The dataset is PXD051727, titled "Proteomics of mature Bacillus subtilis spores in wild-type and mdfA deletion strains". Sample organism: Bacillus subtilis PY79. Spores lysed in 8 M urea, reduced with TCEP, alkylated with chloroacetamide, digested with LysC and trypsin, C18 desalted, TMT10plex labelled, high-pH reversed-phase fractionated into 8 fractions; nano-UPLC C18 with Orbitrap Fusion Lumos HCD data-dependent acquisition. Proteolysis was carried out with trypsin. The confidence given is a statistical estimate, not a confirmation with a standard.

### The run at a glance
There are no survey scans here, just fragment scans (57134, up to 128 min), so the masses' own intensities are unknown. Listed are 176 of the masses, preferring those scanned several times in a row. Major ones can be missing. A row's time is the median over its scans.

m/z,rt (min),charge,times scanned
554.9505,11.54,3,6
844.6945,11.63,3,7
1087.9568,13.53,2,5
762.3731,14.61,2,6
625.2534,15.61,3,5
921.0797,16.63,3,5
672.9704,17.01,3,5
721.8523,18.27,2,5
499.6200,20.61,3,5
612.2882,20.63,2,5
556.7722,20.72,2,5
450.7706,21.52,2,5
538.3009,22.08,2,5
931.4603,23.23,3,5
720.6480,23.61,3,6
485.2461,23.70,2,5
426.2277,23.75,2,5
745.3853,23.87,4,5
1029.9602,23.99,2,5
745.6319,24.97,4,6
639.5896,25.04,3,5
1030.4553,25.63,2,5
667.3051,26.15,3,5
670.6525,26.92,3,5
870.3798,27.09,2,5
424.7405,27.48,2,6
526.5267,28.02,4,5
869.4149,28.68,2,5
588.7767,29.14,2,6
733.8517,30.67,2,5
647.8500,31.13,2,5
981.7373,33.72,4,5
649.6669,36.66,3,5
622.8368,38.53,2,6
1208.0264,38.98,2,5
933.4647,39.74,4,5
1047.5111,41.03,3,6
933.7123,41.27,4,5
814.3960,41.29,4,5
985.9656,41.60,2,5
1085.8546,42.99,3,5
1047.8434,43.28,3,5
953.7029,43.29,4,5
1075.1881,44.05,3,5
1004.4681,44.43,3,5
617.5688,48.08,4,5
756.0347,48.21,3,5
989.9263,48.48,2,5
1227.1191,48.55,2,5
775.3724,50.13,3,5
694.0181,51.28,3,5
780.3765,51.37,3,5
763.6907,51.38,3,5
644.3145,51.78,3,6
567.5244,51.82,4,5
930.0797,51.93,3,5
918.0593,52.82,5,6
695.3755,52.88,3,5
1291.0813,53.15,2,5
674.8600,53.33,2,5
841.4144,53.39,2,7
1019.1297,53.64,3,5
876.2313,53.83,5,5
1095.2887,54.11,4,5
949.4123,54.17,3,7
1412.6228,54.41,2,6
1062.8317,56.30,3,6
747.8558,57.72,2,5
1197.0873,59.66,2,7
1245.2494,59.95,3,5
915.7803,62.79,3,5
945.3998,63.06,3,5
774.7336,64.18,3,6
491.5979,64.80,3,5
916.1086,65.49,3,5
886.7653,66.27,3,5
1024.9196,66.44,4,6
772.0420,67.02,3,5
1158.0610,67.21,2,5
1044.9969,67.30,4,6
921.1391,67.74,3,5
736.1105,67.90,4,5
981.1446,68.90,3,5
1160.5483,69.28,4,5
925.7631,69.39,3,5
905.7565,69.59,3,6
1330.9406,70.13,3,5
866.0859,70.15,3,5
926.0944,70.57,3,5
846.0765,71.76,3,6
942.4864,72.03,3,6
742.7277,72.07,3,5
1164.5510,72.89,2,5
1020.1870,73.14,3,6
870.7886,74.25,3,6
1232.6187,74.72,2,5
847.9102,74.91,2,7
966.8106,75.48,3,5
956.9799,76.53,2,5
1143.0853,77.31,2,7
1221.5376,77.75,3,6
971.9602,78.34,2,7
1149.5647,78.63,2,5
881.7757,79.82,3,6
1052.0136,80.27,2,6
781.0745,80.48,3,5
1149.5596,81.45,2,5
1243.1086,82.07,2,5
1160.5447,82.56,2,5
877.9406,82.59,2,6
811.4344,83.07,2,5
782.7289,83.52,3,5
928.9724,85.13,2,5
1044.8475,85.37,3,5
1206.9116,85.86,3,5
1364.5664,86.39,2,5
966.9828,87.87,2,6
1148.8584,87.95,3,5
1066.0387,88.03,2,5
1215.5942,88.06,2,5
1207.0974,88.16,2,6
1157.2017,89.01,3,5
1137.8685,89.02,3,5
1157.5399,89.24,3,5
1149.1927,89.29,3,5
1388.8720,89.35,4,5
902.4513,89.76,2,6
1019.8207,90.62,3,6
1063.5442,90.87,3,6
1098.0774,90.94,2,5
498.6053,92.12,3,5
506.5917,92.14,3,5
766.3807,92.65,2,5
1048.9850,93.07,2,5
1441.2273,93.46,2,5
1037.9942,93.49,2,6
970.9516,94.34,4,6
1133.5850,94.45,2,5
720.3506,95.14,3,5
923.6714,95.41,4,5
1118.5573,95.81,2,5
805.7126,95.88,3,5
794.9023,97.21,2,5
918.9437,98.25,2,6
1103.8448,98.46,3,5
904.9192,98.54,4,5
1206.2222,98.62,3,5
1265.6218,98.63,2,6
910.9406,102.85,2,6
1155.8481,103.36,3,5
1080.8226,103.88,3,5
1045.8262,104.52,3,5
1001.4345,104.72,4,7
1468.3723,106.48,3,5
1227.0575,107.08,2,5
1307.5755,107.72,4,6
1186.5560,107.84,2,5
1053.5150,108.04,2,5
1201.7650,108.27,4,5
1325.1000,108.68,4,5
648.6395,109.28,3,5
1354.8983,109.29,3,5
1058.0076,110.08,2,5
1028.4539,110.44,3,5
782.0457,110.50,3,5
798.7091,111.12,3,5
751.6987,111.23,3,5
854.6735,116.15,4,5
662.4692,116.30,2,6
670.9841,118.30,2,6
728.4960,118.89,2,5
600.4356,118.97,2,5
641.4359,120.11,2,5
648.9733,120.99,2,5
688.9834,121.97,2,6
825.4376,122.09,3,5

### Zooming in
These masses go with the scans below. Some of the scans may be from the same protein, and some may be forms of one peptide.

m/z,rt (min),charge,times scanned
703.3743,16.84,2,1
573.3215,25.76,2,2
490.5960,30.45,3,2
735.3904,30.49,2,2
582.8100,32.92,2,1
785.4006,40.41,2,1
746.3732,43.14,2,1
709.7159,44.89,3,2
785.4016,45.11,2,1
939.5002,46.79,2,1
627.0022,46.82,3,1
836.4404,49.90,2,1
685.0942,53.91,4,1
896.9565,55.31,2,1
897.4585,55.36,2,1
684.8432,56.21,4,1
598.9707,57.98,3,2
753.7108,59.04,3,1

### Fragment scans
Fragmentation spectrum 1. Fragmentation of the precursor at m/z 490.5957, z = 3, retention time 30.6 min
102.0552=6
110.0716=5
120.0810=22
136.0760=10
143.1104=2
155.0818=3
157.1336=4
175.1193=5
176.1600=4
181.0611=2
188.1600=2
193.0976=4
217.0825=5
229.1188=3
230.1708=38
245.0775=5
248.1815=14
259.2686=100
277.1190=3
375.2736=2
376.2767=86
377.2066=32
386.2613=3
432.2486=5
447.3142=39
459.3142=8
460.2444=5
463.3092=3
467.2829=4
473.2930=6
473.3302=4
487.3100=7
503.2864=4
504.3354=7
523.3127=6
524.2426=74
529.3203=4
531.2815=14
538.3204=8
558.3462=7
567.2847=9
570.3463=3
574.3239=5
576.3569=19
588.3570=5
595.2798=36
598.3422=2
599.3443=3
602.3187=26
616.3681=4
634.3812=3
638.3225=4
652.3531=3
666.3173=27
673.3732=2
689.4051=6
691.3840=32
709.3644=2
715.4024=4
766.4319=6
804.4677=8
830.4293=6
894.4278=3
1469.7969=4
Explained peaks:
ion	m/z
y1 +K[TMT6plex]	376.28
y2 +A	447.31
y3 +E	576.36
y4 +D	691.38
y5 +I	804.47
b1 +[TMT6plex]-M[Oxidation]	377.21
b2 +M[Oxidation]	524.24
b3 +A	595.28
b4 +A	666.32
b6 +ID	894.43
y3-H2O	558.35
y4-H2O	673.37
b2-CH4SO	460.24
b3-CH4SO	531.28
b4-CH4SO	602.32
b5-CH4SO	715.40
b6-CH4SO	830.43
a3	567.28
a4	638.32
int(DE-CO)	217.08
int(ID)	229.12
int(DE)	245.08
E immonium	102.06
whole tag	230.17
Peptide: [TMT6plex]-M[Oxidation]M[Oxidation]AAIDEAK[TMT6plex], high
Source protein: Chorismate synthase (aroC, P31104)

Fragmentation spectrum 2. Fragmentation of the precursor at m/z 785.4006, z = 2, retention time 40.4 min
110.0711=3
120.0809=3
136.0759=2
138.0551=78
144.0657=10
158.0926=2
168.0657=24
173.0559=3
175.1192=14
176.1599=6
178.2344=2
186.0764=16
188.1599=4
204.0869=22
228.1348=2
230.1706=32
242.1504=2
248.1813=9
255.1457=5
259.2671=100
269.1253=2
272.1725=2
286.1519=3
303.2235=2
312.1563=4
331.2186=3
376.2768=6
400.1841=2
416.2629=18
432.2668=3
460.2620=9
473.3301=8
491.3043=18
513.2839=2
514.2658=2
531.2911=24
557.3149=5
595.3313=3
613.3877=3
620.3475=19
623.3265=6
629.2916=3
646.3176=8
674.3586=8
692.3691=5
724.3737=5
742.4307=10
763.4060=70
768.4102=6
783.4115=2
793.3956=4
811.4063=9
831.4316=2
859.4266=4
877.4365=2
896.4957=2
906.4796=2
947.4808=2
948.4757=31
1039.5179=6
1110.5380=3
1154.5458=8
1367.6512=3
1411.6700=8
Explained peaks:
ion	m/z
y1 +R	175.12
y3 +LQ	416.26
y4 +D	531.29
y5 +D	646.32
y8 +TSI	947.48
y9 +Y	1110.54
b1 +[TMT6plex]-T	331.22
b2 +E	460.26
b3 +Y	623.33
b4 +T	724.37
b5 +S	811.41
b7 +ID	1039.52
b8 +D	1154.55
y1-NH3	158.09
y2-NH3	286.15
y4-H2O	513.28
y4-NH3	514.27
y5-NH3	629.29
b5-H2O	793.40
b6-H2O	906.48
a1	303.22
a2	432.27
a3	595.33
a5	783.41
Y immonium	136.08
whole tag	230.17
Peptide: [TMT6plex]-TEYTSIDDLQR, high
Source protein: a variant or close relative of Chorismate synthase (aroC, P31104)

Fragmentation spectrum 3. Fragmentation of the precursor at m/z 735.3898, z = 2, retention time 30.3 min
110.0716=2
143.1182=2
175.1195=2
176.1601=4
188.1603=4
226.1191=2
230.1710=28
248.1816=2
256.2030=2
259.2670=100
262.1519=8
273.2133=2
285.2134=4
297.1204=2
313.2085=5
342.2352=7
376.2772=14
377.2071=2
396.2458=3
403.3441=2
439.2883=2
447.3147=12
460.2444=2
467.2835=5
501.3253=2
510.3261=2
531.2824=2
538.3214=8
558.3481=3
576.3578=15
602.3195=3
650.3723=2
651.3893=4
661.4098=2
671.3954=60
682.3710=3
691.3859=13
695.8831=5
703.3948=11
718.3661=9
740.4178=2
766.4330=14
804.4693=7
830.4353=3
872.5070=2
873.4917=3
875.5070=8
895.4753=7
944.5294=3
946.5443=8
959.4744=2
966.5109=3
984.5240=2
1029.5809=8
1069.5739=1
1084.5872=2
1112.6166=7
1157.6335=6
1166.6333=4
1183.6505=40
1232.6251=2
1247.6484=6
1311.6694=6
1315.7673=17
The same neutral mass as scan 1, in a different charge state and at about the same time. The peaks in common include scan 1's b1, y1, y2, y3, y4 and y5.
Explained peaks:
ion	m/z
y1 +K[TMT6plex]	376.28
y2 +A	447.31
y3 +E	576.36
y4 +D	691.39
y5 +I	804.47
y6 +A	875.51
y7 +A	946.54
b1 +[TMT6plex]-M[Oxidation]	377.21
y3-H2O	558.35
y8-CH4SO	1029.58
b2-CH4SO	460.24
b3-CH4SO	531.28
b4-CH4SO	602.32
b6-CH4SO	830.44
b7-CH4SO	959.47
precursor-CH4SO++	703.39
whole tag	230.17
Peptide: [TMT6plex]-M[Oxidation]M[Oxidation]AAIDEAK[TMT6plex], high
Source protein: Chorismate synthase (aroC, P31104)

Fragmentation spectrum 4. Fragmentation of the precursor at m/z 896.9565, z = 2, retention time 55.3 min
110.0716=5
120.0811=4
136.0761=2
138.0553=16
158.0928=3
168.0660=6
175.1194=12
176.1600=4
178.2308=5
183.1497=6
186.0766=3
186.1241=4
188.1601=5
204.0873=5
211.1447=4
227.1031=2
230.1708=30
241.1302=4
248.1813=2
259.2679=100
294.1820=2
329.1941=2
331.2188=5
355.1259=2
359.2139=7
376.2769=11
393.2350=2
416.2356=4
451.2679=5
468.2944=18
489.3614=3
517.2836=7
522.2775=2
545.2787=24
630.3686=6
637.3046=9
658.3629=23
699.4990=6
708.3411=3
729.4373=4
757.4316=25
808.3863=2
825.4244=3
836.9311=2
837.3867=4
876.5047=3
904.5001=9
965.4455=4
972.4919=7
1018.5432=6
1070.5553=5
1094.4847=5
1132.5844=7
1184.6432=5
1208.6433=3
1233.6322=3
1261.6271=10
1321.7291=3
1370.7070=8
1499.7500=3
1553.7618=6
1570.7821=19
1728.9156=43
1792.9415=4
Explained peaks:
ion	m/z
y1 +R	175.12
b1 +[TMT6plex]-E	359.21
b2 +G	416.24
b3 +E	545.28
b4 +L	658.36
b5 +V	757.43
b6 +F	904.50
b7 +N	1018.54
b8 +N	1132.58
b9 +E	1261.63
y1-NH3	158.09
y4-CH4SO	468.29
y7-CH4SO	825.42
y8-CH4SO	972.49
y10-CH4SO	1184.64
y12-CH4SO	1370.71
a1	331.22
a3	517.28
a4	630.37
a5	729.44
a6	876.50
a9	1233.63
F immonium	120.08
whole tag	230.17
Peptide: [TMT6plex]-EGELVFNNEPIM[Oxidation]R, high
Source protein: Nicotinate phosphoribosyltransferase (pncB, O32090)

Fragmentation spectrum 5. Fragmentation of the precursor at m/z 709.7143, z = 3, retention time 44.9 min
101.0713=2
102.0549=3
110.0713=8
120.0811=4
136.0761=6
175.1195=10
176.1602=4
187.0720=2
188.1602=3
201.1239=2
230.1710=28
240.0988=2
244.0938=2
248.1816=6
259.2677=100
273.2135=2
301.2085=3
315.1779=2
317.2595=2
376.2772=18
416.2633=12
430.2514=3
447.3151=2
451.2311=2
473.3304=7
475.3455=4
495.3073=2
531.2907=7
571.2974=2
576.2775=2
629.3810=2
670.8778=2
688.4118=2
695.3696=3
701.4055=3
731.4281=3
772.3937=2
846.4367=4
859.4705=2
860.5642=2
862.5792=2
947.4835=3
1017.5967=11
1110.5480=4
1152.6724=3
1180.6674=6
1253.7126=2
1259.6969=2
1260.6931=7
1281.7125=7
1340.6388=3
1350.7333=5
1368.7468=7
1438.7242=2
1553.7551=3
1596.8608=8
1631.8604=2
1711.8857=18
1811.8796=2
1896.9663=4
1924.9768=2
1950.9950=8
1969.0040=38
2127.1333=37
Relative to scan 2, this peptide measures about 557.33 Da heavier. Shared peaks include that scan's y1, y3, y4, y8 and y9. Moved by the same mass: scan 2's b2 to 1017.60 (b5 here), b3 to 1180.67 (b6 here), b4 to 1281.71 (b7 here), b5 to 1368.75 (b8 here), b7 to 1596.86 (b10 here).
Explained peaks:
ion	m/z
y1 +R	175.12
y3 +LQ	416.26
y4 +D	531.29
y7 +SID	846.44
y8 +T	947.48
y9 +Y	1110.55
y11 +TE	1340.64
b1 +[TMT6plex]-A	301.21
b2 +E	430.25
b5 +K[TMT6plex]TE	1017.60
b6 +Y	1180.67
b7 +T	1281.71
b8 +S	1368.75
b10 +ID	1596.86
b11 +D	1711.89
b8-H2O	1350.73
a1	273.21
a6	1152.67
a7	1253.71
precursor	2127.13
Q immonium	101.07
E immonium	102.05
Y immonium	136.08
whole tag	230.17
Peptide: [TMT6plex]-AEK[TMT6plex]TEYTSIDDLQR, high
Source protein: a variant or close relative of Chorismate synthase (aroC, P31104)

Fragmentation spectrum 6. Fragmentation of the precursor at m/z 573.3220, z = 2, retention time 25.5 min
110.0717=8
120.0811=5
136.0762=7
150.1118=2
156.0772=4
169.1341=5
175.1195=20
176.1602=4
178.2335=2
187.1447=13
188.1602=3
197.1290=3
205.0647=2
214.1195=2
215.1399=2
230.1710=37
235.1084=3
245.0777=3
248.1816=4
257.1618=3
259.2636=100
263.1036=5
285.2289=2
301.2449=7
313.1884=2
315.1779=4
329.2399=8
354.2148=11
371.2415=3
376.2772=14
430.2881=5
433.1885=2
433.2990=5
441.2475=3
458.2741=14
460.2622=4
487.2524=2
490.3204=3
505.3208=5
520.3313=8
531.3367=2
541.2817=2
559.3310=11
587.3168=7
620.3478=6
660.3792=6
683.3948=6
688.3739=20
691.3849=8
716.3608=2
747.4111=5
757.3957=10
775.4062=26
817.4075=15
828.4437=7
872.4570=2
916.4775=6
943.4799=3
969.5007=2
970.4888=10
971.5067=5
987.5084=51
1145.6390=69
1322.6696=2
Explained peaks:
ion	m/z
y1 +R	175.12
y3 +PV	371.24
y4 +S	458.27
y5 +E	587.32
y6 +E	716.36
y7 +T	817.41
b1 +[TMT6plex]-V	329.24
b2 +T	430.29
b3 +E	559.33
b4 +E	688.37
b5 +S	775.41
b6 +P	872.46
y2-NH3	257.16
y3-NH3	354.21
y4-NH3	441.25
b5-H2O	757.40
a1	301.24
a3	531.34
a4	660.38
a5	747.41
precursor	1145.64
whole tag	230.17
Peptide: [TMT6plex]-VTEESPVR, high
Source protein: Chorismate synthase (aroC, P31104)

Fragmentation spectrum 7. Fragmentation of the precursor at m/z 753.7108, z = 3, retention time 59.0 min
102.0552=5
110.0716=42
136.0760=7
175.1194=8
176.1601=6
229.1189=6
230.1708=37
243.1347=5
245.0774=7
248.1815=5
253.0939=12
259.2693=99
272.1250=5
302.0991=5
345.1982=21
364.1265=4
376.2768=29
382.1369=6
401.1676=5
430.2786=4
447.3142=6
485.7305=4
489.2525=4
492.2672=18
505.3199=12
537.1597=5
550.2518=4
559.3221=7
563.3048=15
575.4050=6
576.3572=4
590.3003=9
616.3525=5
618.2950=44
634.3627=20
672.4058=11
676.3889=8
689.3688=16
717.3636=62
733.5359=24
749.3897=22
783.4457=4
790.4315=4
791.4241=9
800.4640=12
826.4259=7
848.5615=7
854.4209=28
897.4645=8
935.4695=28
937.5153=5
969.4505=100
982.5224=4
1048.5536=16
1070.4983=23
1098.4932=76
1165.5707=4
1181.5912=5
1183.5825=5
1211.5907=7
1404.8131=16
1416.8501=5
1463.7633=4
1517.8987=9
Explained peaks:
ion	m/z
y1 +K[TMT6plex]	376.28
y2 +E	505.32
y3 +E	634.36
y4 +D	749.39
y5 +W	935.47
y6 +I	1048.55
b1 +[TMT6plex]-N[Deamidated]	345.20
b3 +GS	489.25
b4 +E	618.30
b5 +V	717.36
b6 +H	854.42
b7 +D	969.45
b8 +E	1098.49
y3-H2O	616.35
a4	590.30
a5	689.37
a6	826.43
a8	1070.50
int(EV)	229.12
int(EI)	243.13
int(DE)	245.08
int(HD)	253.09
int(HDE-H2O)	364.13
int(HDE)	382.14
E immonium	102.06
H immonium	110.07
whole tag	230.17
Peptide: [TMT6plex]-N[Deamidated]GSEVHDEIIWDEEK[TMT6plex], high
Source protein: Chorismate synthase (aroC, P31104)

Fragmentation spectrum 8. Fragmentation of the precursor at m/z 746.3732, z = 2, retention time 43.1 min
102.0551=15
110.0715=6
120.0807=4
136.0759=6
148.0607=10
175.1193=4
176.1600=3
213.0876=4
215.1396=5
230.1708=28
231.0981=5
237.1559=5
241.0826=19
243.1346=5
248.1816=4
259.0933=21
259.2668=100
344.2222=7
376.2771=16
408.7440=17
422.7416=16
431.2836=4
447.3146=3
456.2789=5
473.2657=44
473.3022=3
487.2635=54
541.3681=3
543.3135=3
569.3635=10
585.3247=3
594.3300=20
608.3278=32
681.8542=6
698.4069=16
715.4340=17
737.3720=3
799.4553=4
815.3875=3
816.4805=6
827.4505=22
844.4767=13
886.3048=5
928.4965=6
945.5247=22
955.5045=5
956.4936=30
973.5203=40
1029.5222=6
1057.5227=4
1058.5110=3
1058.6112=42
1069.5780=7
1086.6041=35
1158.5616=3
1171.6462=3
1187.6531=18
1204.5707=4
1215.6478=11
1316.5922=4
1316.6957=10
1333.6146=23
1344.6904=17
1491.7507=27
Explained peaks:
ion	m/z
y1 +E	148.06
b2 +[TMT6plex]-SR	473.30
b4 +IE	715.43
b5 +E	844.48
b5++	422.74
b6 +E	973.52
b6++	487.26
b7 +L	1086.60
b8 +E	1215.65
b8++	608.33
b9 +E	1344.69
y2-H2O	259.09
b2-NH3	456.28
b3-NH3	569.36
b4-NH3	698.41
b5-NH3	827.45
b6-H2O	955.50
b6-NH3	956.49
b7-NH3	1069.58
a5	816.48
a6	945.52
a7	1058.61
a8	1187.65
a9	1316.70
precursor-H2O++	737.37
precursor	1491.75
int(IE-CO)	215.14
int(IE)	243.13
E immonium	102.06
whole tag	230.17
Peptide: [TMT6plex]-SRIEEELEEE, high
Source protein: Nicotinate phosphoribosyltransferase (pncB, O32090)

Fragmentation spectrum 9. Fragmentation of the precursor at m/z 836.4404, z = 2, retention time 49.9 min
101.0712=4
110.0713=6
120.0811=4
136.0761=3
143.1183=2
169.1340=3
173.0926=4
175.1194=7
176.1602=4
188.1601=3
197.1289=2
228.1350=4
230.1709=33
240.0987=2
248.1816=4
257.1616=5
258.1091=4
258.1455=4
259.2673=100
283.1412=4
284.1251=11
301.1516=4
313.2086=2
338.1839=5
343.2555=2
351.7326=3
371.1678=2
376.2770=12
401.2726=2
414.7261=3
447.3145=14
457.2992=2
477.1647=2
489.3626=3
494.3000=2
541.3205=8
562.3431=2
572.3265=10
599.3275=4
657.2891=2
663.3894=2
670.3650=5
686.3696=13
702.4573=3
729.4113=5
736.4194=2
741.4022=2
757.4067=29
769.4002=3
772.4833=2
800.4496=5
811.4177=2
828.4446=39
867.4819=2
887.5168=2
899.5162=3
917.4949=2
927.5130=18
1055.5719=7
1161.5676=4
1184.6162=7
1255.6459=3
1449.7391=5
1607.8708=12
Explained peaks:
ion	m/z
y1 +K[TMT6plex]	376.28
y2 +A	447.31
y3 +D	562.34
y4 +T	663.39
y6 +GF	867.48
b3-CH4SO	541.32
b4-CH4SO	670.37
b5-CH4SO	741.40
b9-CH4SO	1161.57
F immonium	120.08
whole tag	230.17
Peptide: [TMT6plex]-M[Oxidation]LDEAGFTDAK[TMT6plex], fairly high
Source protein: Nicotinate phosphoribosyltransferase (pncB, O32090)

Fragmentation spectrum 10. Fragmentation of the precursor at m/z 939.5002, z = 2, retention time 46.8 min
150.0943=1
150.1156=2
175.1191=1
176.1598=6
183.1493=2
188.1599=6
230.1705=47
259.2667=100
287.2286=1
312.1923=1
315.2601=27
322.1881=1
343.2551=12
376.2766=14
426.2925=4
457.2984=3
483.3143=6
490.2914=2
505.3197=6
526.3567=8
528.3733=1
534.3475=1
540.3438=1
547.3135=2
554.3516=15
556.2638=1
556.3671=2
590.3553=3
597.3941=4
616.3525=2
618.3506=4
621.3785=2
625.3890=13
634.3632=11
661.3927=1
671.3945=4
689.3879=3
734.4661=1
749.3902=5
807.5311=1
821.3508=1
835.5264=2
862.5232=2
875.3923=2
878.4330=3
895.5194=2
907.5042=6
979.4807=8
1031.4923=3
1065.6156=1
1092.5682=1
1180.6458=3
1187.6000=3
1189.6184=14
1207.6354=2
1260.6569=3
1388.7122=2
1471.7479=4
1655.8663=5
Explained peaks:
ion	m/z
y1 +K[TMT6plex]	376.28
y2 +E	505.32
y3 +E	634.36
y4 +D	749.39
y5 +E	878.43
y6 +T	979.48
y7 +I	1092.57
y8 +P	1189.62
y9 +A	1260.66
y11 +GA	1388.71
b1 +[TMT6plex]-I	343.26
b2 +M[Oxidation]	490.29
b3 +G	547.31
b4 +A	618.35
b5 +A	689.39
y3-H2O	616.35
y12-CH4SO	1471.75
b2-CH4SO	426.29
b3-CH4SO	483.31
b4-CH4SO	554.35
b5-CH4SO	625.39
b7-CH4SO	835.53
b9-CH4SO	1065.62
b10-CH4SO	1180.65
a1	315.26
a4	590.36
a5	661.39
precursor-CH4SO++	907.50
int(PIT)	312.19
int(PITED)	556.26
whole tag	230.17
Peptide: [TMT6plex]-IM[Oxidation]GAAPITEDEEK[TMT6plex], high
Source protein: Chorismate synthase (aroC, P31104)

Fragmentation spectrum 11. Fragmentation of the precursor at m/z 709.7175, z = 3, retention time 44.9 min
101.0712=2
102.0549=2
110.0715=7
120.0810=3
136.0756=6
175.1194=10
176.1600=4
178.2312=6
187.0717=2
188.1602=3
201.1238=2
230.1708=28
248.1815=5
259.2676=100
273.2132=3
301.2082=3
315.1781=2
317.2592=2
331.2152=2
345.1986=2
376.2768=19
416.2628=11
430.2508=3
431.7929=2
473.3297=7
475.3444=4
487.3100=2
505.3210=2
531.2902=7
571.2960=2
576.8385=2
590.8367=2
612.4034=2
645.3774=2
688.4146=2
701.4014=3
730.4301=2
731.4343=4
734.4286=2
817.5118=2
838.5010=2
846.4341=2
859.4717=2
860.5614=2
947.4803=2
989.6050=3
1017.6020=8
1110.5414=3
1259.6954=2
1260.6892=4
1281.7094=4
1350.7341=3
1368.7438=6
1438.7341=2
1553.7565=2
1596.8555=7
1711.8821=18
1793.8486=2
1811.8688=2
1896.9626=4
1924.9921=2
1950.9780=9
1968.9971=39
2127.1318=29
Same precursor as scan 5 and at about the same time. Recurring here: that scan's b10, b11, y1, y3, y4, y7, y8 and y9.
Explained peaks:
ion	m/z
y1 +R	175.12
y3 +LQ	416.26
y4 +D	531.29
y7 +SID	846.43
y8 +T	947.48
y9 +Y	1110.54
b1 +[TMT6plex]-A	301.21
b2 +E	430.25
b5 +K[TMT6plex]TE	1017.60
b6++ +Y	590.84
b7 +T	1281.71
b8 +S	1368.74
b10 +ID	1596.86
b11 +D	1711.88
b8-H2O	1350.73
a1	273.21
a5	989.61
precursor	2127.13
Q immonium	101.07
E immonium	102.05
Y immonium	136.08
whole tag	230.17
Peptide: [TMT6plex]-AEK[TMT6plex]TEYTSIDDLQR, high
Source protein: a variant or close relative of Chorismate synthase (aroC, P31104)

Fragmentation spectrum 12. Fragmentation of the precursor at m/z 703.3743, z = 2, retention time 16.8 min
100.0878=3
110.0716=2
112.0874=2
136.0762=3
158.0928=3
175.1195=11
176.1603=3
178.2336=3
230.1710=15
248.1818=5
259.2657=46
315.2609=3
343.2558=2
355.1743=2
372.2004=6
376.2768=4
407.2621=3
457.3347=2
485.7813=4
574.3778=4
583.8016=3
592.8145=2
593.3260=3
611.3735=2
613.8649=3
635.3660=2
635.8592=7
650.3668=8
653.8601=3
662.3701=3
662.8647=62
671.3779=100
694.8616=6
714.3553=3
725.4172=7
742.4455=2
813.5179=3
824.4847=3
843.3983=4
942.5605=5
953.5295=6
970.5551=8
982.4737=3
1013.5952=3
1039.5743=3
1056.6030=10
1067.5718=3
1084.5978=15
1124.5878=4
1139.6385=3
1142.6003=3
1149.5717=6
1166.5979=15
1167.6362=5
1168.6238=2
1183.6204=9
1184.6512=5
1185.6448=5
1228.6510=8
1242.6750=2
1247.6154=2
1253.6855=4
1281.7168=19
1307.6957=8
Explained peaks:
ion	m/z
y1 +R	175.12
b1 +[TMT6plex]-I	343.26
b4 +REN	742.45
b6 +VE	970.56
b6++	485.78
b7 +N	1084.60
y1-NH3	158.09
y3-CH4SO	372.20
y6-CH4SO	714.36
y7-CH4SO	843.40
b3-NH3	611.37
b4-NH3	725.42
b5-NH3	824.48
b6-NH3	953.53
b7-NH3	1067.57
b8-CH4SO	1167.64
a1	315.26
a6	942.56
a7	1056.60
precursor-CH4SO++	671.38
precursor-NH3++	694.86
R-NH3 immonium	112.09
whole tag	230.17
Peptide: [TMT6plex]-IRENVENM[Oxidation]R, fairly high
Source protein: Chorismate synthase (aroC, P31104)

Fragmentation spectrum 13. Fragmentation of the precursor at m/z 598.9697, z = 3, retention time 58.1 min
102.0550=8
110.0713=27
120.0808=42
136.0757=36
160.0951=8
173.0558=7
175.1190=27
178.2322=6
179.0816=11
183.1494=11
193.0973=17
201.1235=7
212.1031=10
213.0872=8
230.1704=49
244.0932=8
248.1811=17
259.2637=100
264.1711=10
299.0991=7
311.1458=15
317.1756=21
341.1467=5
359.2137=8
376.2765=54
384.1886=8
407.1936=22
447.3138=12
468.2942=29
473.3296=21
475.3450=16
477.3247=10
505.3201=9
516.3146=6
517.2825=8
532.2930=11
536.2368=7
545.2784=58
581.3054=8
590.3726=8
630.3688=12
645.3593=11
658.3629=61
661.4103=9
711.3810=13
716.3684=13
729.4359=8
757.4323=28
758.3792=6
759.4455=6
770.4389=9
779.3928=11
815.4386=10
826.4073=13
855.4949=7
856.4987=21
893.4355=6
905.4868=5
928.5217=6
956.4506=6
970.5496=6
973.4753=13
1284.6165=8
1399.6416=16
Explained peaks:
ion	m/z
y1 +R	175.12
y4 +PIM[Oxidation]	532.29
b1 +[TMT6plex]-E	359.21
b3 +GE	545.28
b4 +L	658.36
b5 +V	757.43
y4-CH4SO	468.29
y7-CH4SO	826.41
y8-CH4SO	973.48
a3	517.28
a4	630.37
a5	729.44
E immonium	102.06
F immonium	120.08
whole tag	230.17
Peptide: [TMT6plex]-EGELVFNN[Deamidated]EPIM[Oxidation]R with an M+1 precursor, low / [TMT6plex]-EGELVFN[Deamidated]NEPIM[Oxidation]R with an M+1 precursor, low
Source protein: Nicotinate phosphoribosyltransferase (pncB, O32090)

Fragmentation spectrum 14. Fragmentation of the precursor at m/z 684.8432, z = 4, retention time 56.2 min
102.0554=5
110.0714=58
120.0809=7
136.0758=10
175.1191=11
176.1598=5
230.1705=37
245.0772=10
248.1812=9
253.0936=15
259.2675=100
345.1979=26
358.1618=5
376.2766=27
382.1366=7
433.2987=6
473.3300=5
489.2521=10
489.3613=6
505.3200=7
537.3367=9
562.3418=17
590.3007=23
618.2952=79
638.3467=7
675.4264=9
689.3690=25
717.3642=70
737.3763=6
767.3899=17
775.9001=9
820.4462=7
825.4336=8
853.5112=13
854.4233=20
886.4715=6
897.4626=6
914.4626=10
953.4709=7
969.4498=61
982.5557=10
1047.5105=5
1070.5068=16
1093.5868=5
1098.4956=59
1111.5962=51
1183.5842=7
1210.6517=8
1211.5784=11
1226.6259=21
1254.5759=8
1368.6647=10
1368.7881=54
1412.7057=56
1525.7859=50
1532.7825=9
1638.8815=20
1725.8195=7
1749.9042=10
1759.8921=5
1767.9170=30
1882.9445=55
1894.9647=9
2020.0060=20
Compared with scan 7, this peptide measures about 477.23 Da heavier. The peaks in common include that scan's b1, b3, b4, b5, b6, b7 and b8. Moved by the same mass: that scan's y1 to 853.51 (y5 here), y2 to 982.56 (y6 here), y3 to 1111.60 (y7 here), y4 to 1226.63 (y8 here), y5 to 1412.71 (y9 here).
Explained peaks:
ion	m/z
y1 +R	175.12
y5	853.51
y6 +E	982.56
y7 +E	1111.60
y8 +D	1226.63
y9 +W	1412.71
y10 +I	1525.79
y11 +I	1638.88
y12 +E	1767.92
y13 +D	1882.94
y14 +H	2020.01
b1 +[TMT6plex]-N[Deamidated]	345.20
b3 +GS	489.25
b4 +E	618.30
b5 +V	717.36
b6 +H	854.42
b7 +D	969.45
b8 +E	1098.50
b9 +I	1211.58
y7-H2O	1093.59
y12-H2O	1749.90
a4	590.30
a5	689.37
a9	1183.58
int(DE)	245.08
int(HD)	253.09
int(DEI)	358.16
int(HDE)	382.14
E immonium	102.06
H immonium	110.07
Y immonium	136.08
whole tag	230.17
Peptide: [TMT6plex]-N[Deamidated]GSEVHDEIIWDEEK[TMT6plex]GYTR, high
Source protein: Chorismate synthase (aroC, P31104)

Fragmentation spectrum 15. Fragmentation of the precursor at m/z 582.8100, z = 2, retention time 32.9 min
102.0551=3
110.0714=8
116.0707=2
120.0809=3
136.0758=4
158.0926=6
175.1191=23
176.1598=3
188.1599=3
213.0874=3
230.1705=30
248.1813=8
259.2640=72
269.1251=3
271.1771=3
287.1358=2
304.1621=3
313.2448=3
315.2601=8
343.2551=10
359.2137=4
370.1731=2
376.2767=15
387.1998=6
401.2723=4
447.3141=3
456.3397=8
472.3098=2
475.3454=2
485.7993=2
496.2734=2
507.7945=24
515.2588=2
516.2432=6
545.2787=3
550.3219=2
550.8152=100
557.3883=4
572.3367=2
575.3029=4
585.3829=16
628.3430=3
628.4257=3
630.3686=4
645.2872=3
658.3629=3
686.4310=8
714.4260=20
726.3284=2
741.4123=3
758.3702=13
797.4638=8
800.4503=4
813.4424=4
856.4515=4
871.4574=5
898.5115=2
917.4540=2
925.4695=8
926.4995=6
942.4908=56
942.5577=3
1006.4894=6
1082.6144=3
Explained peaks:
ion	m/z
y1 +R	175.12
y2 +E	304.16
b1 +[TMT6plex]-I	343.26
b2 +L	456.34
b3 +E	585.38
b4 +E	714.43
y1-NH3	158.09
y2-NH3	287.14
y3-CH4SO	387.20
y4-CH4SO	516.24
y5-CH4SO	645.29
y6-CH4SO	758.37
b5-CH4SO	797.46
b6-CH4SO	926.50
a1	315.26
a3	557.39
a4	686.43
precursor-CH4SO++	550.82
E immonium	102.06
whole tag	230.17
Peptide: [TMT6plex]-ILEEM[Oxidation]ER, high
Source protein: UPF0750 membrane protein YpjC (ypjC, P42978)

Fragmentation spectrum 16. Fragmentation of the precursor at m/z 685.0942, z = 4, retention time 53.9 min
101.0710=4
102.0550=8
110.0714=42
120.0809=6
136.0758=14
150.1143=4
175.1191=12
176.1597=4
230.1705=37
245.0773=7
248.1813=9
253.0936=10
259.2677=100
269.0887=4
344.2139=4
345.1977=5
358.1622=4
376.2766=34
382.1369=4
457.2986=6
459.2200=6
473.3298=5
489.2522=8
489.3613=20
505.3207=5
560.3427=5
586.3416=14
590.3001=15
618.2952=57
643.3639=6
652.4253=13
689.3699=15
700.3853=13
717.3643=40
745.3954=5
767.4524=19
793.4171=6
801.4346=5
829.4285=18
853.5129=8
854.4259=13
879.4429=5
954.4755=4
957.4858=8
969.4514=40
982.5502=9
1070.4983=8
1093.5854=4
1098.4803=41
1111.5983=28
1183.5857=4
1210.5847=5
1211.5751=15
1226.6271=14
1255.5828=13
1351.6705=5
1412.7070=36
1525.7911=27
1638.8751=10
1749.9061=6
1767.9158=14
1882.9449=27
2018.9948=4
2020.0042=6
Explained peaks:
ion	m/z
y1 +R	175.12
y5	853.51
y6 +E	982.55
y7 +E	1111.60
y8 +D	1226.63
y9 +W	1412.71
y10 +I	1525.79
y11 +I	1638.88
y12 +E	1767.92
y13 +D	1882.94
y14 +H	2020.00
b1 +[TMT6plex]-N[Deamidated]	345.20
b3 +GS	489.25
b4 +E	618.30
b5 +V	717.36
b6 +H	854.43
b7 +D	969.45
b9 +EI	1211.58
y7-H2O	1093.59
y12-H2O	1749.91
a4	590.30
a5	689.37
a9	1183.59
int(DE)	245.08
int(HD)	253.09
int(DEI)	358.16
int(HDE)	382.14
E immonium	102.06
H immonium	110.07
Y immonium	136.08
whole tag	230.17
Peptide: [TMT6plex]-N[Deamidated]GSEVHDEIIWDEEK[TMT6plex]GYTR with an M+1 precursor, fairly high
Source protein: Chorismate synthase (aroC, P31104)

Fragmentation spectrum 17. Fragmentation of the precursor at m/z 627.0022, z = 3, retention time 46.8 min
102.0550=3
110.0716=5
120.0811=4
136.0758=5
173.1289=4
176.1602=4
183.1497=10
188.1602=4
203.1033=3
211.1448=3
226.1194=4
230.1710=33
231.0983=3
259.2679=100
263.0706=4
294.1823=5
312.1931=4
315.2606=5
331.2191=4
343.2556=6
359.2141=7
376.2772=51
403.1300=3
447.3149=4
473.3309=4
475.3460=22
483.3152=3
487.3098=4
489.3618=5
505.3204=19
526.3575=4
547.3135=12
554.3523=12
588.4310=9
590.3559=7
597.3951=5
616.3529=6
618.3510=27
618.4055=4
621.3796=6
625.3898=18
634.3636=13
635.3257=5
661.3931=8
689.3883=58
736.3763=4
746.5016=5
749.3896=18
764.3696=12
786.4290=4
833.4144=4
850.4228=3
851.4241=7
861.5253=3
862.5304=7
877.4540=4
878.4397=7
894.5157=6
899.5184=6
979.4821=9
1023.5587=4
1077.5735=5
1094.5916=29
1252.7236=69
Explained peaks:
ion	m/z
y1 +K[TMT6plex]	376.28
y2 +E	505.32
y3 +E	634.36
y4 +D	749.39
y5 +E	878.44
y6 +T	979.48
b1 +[TMT6plex]-I	343.26
b3 +M[Oxidation]G	547.31
b4 +A	618.35
b5 +A	689.39
b7 +PI	899.52
y2-H2O	487.31
y3-H2O	616.35
b3-CH4SO	483.32
b4-CH4SO	554.35
b5-CH4SO	625.39
a1	315.26
a4	590.36
a5	661.39
int(PIT-H2O)	294.18
int(PIT)	312.19
E immonium	102.06
whole tag	230.17
Peptide: [TMT6plex]-IM[Oxidation]GAAPITEDEEK[TMT6plex] with an M+1 precursor, high
Source protein: Chorismate synthase (aroC, P31104)

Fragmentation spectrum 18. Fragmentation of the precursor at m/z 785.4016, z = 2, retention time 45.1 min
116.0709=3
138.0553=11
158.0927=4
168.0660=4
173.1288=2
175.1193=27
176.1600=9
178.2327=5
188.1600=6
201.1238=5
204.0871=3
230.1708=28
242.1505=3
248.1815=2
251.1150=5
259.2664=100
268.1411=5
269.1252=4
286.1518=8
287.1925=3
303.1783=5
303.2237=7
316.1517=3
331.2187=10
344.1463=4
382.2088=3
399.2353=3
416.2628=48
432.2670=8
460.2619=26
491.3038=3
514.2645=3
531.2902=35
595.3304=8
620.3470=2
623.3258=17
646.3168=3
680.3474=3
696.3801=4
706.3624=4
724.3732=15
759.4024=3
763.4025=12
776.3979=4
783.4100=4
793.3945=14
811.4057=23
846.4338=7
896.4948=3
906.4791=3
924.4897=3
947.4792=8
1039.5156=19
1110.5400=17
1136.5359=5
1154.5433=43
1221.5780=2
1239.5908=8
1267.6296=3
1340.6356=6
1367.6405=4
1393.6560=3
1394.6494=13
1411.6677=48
The same precursor as scan 2, but 5 min later. Shared peaks include that scan's b7, b8, y1, y3, y4, y5, y8 and y9.
Explained peaks:
ion	m/z
y1 +R	175.12
y2 +Q	303.18
y3 +L	416.26
y4 +D	531.29
y5 +D	646.32
y6 +I	759.40
y7 +S	846.43
y8 +T	947.48
y9 +Y	1110.54
y10 +E	1239.59
b1 +[TMT6plex]-T	331.22
b2 +E	460.26
b3 +Y	623.33
b4 +T	724.37
b5 +S	811.41
b6 +I	924.49
b7 +D	1039.52
b8 +D	1154.54
b9 +L	1267.63
y1-NH3	158.09
y2-NH3	286.15
y3-NH3	399.24
y4-NH3	514.26
y10-H2O	1221.58
b4-H2O	706.36
b5-H2O	793.39
b6-H2O	906.48
b8-H2O	1136.54
a1	303.22
a2	432.27
a3	595.33
a4	696.38
a5	783.41
a6	896.49
precursor-H2O++	776.40
int(SI-CO)	173.13
int(SI)	201.12
int(LQ)	242.15
int(SID)	316.15
int(IDD)	344.15
whole tag	230.17
Peptide: [TMT6plex]-TEYTSIDDLQR, high
Source protein: a variant or close relative of Chorismate synthase (aroC, P31104)

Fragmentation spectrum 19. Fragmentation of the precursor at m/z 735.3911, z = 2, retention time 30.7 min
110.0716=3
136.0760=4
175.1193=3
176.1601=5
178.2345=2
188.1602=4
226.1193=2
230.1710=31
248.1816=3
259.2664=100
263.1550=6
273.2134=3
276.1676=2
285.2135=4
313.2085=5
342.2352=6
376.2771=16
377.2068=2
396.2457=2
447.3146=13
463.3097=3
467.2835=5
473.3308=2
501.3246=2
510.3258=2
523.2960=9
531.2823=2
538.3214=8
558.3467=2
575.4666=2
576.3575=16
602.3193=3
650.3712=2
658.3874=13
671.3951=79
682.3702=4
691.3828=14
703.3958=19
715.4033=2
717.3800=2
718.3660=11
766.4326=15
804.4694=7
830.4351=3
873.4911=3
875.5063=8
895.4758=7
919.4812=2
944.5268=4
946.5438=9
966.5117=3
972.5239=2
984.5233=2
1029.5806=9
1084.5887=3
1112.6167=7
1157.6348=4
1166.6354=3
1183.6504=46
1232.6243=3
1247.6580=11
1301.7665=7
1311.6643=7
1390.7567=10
Same neutral mass as scan 1, at another charge and at about the same time. Recurring here: that scan's b1, y1, y2, y3, y4 and y5.
Explained peaks:
ion	m/z
y1 +K[TMT6plex]	376.28
y2 +A	447.31
y3 +E	576.36
y4 +D	691.38
y5 +I	804.47
y6 +A	875.51
y7 +A	946.54
b1 +[TMT6plex]-M[Oxidation]	377.21
y3-H2O	558.35
y8-CH4SO	1029.58
b3-CH4SO	531.28
b4-CH4SO	602.32
b5-CH4SO	715.40
b6-CH4SO	830.44
precursor-CH4SO++	703.40
whole tag	230.17
Peptide: [TMT6plex]-M[Oxidation]M[Oxidation]AAIDEAK[TMT6plex], fairly high
Source protein: Chorismate synthase (aroC, P31104)

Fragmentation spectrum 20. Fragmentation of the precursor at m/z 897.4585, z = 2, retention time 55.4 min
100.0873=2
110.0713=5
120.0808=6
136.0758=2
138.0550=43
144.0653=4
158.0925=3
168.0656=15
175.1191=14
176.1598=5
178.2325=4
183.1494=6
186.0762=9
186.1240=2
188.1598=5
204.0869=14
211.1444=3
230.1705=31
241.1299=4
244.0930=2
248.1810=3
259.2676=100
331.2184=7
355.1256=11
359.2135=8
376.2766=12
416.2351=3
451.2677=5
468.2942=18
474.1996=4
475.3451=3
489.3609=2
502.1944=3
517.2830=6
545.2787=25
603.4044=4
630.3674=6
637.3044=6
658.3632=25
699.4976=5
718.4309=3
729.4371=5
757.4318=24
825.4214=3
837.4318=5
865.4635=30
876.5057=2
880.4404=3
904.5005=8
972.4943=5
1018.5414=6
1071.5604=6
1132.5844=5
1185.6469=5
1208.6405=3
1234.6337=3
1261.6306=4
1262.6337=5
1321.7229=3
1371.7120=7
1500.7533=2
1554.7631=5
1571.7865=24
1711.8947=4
Explained peaks:
ion	m/z
y1 +R	175.12
b1 +[TMT6plex]-E	359.21
b2 +G	416.24
b3 +E	545.28
b4 +L	658.36
b5 +V	757.43
b6 +F	904.50
b7 +N	1018.54
b8 +N	1132.58
b9 +E	1261.63
y1-NH3	158.09
y4-CH4SO	468.29
y7-CH4SO	825.42
y8-CH4SO	972.49
y9-CH4SO	1071.56
a1	331.22
a3	517.28
a4	630.37
a5	729.44
a6	876.51
F immonium	120.08
whole tag	230.17
b9 isotope	1262.63
Peptide: [TMT6plex]-EGELVFNNEPIM[Oxidation]R with an M+1 precursor, high
Source protein: Nicotinate phosphoribosyltransferase (pncB, O32090)

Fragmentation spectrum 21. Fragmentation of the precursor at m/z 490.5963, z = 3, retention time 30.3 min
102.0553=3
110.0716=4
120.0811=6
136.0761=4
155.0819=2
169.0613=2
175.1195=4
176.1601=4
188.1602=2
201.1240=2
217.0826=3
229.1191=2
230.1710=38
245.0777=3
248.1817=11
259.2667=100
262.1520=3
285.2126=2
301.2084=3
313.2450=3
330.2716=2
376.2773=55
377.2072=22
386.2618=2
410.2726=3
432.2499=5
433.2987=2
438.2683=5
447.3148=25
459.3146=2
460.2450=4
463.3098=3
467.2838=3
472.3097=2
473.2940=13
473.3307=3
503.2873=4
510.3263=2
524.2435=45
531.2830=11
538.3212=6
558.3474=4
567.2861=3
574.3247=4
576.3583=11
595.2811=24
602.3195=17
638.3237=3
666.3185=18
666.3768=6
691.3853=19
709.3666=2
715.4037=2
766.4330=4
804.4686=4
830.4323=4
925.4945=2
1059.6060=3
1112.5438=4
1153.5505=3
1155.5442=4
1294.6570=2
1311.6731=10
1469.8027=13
Same neutral mass as scan 19, in a different charge state and at about the same time. Shared peaks include scan 19's b1, y1, y2, y3, y4 and y5.
Explained peaks:
ion	m/z
y1 +K[TMT6plex]	376.28
y2 +A	447.31
y3 +E	576.36
y4 +D	691.39
y5 +I	804.47
b1 +[TMT6plex]-M[Oxidation]	377.21
b2 +M[Oxidation]	524.24
b3 +A	595.28
b4 +A	666.32
y3-H2O	558.35
b2-CH4SO	460.25
b3-CH4SO	531.28
b4-CH4SO	602.32
b5-CH4SO	715.40
b6-CH4SO	830.43
a3	567.29
a4	638.32
E immonium	102.06
whole tag	230.17
Peptide: [TMT6plex]-M[Oxidation]M[Oxidation]AAIDEAK[TMT6plex], high
Source protein: Chorismate synthase (aroC, P31104)

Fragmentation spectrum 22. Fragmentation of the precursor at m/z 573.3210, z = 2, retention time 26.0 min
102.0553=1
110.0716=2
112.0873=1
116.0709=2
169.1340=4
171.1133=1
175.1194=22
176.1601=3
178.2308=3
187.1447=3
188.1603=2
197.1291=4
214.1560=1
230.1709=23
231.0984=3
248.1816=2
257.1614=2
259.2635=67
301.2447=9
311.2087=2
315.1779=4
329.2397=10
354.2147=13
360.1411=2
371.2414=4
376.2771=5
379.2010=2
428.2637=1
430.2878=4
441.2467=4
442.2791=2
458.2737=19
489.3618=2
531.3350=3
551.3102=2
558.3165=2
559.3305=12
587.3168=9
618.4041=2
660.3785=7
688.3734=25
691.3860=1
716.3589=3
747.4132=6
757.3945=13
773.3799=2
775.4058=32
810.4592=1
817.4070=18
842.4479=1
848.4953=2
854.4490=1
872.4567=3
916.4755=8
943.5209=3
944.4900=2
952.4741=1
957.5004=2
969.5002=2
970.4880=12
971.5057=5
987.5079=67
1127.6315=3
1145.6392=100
The same precursor as scan 6. Shared peaks include scan 6's b5, b6, y1, y3, y4, y5, y6 and y7.
Explained peaks:
ion	m/z
y1 +R	175.12
y3 +PV	371.24
y4 +S	458.27
y5 +E	587.32
y6 +E	716.36
y7 +T	817.41
b1 +[TMT6plex]-V	329.24
b2 +T	430.29
b3 +E	559.33
b4 +E	688.37
b5 +S	775.41
b6 +P	872.46
y2-NH3	257.16
y3-NH3	354.21
y4-NH3	441.25
b5-H2O	757.39
b6-H2O	854.45
a1	301.24
a3	531.34
a4	660.38
a5	747.41
precursor	1145.64
int(TEE)	360.14
E immonium	102.06
R-NH3 immonium	112.09
whole tag	230.17
Peptide: [TMT6plex]-VTEESPVR, high
Source protein: Chorismate synthase (aroC, P31104)

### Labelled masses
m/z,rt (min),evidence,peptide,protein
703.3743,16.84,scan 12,[TMT6plex]-IRENVENM[Oxidation]R,aroC
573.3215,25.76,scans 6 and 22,[TMT6plex]-VTEESPVR,aroC
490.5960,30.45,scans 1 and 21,[TMT6plex]-M[Oxidation]M[Oxidation]AAIDEAK[TMT6plex],aroC
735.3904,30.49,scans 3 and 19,[TMT6plex]-M[Oxidation]M[Oxidation]AAIDEAK[TMT6plex],aroC
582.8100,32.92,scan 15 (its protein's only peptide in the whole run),[TMT6plex]-ILEEM[Oxidation]ER,ypjC (rests on one peptide)
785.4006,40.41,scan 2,[TMT6plex]-TEYTSIDDLQR,a variant or close relative of aroC
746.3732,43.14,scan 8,[TMT6plex]-SRIEEELEEE,pncB
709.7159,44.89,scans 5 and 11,[TMT6plex]-AEK[TMT6plex]TEYTSIDDLQR,a variant or close relative of aroC
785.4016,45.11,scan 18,[TMT6plex]-TEYTSIDDLQR,a variant or close relative of aroC
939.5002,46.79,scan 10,[TMT6plex]-IM[Oxidation]GAAPITEDEEK[TMT6plex],aroC
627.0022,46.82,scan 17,[TMT6plex]-IM[Oxidation]GAAPITEDEEK[TMT6plex] with an M+1 precursor,aroC
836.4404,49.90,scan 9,[TMT6plex]-M[Oxidation]LDEAGFTDAK[TMT6plex],pncB
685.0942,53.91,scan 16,[TMT6plex]-N[Deamidated]GSEVHDEIIWDEEK[TMT6plex]GYTR with an M+1 precursor,aroC
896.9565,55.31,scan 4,[TMT6plex]-EGELVFNNEPIM[Oxidation]R,pncB
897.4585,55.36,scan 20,[TMT6plex]-EGELVFNNEPIM[Oxidation]R with an M+1 precursor,pncB
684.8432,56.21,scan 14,[TMT6plex]-N[Deamidated]GSEVHDEIIWDEEK[TMT6plex]GYTR,aroC
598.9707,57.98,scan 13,[TMT6plex]-EGELVFNN[Deamidated]EPIM[Oxidation]R with an M+1 precursor (uncertain),pncB
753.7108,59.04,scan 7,[TMT6plex]-N[Deamidated]GSEVHDEIIWDEEK[TMT6plex],aroC

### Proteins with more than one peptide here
- Scans 1, 2, 3, 5, 6, 7, 10, 11, 12, 14, 16, 17, 18, 19, 21 and 22: 8 peptides of Chorismate synthase (aroC, P31104) or of its close relatives.
- Scans 4, 8, 9, 13 and 20: 3 peptides of Nicotinate phosphoribosyltransferase (pncB, O32090). These scans cover residues 105-117, 279-289 and 481-490 of its 490 residues.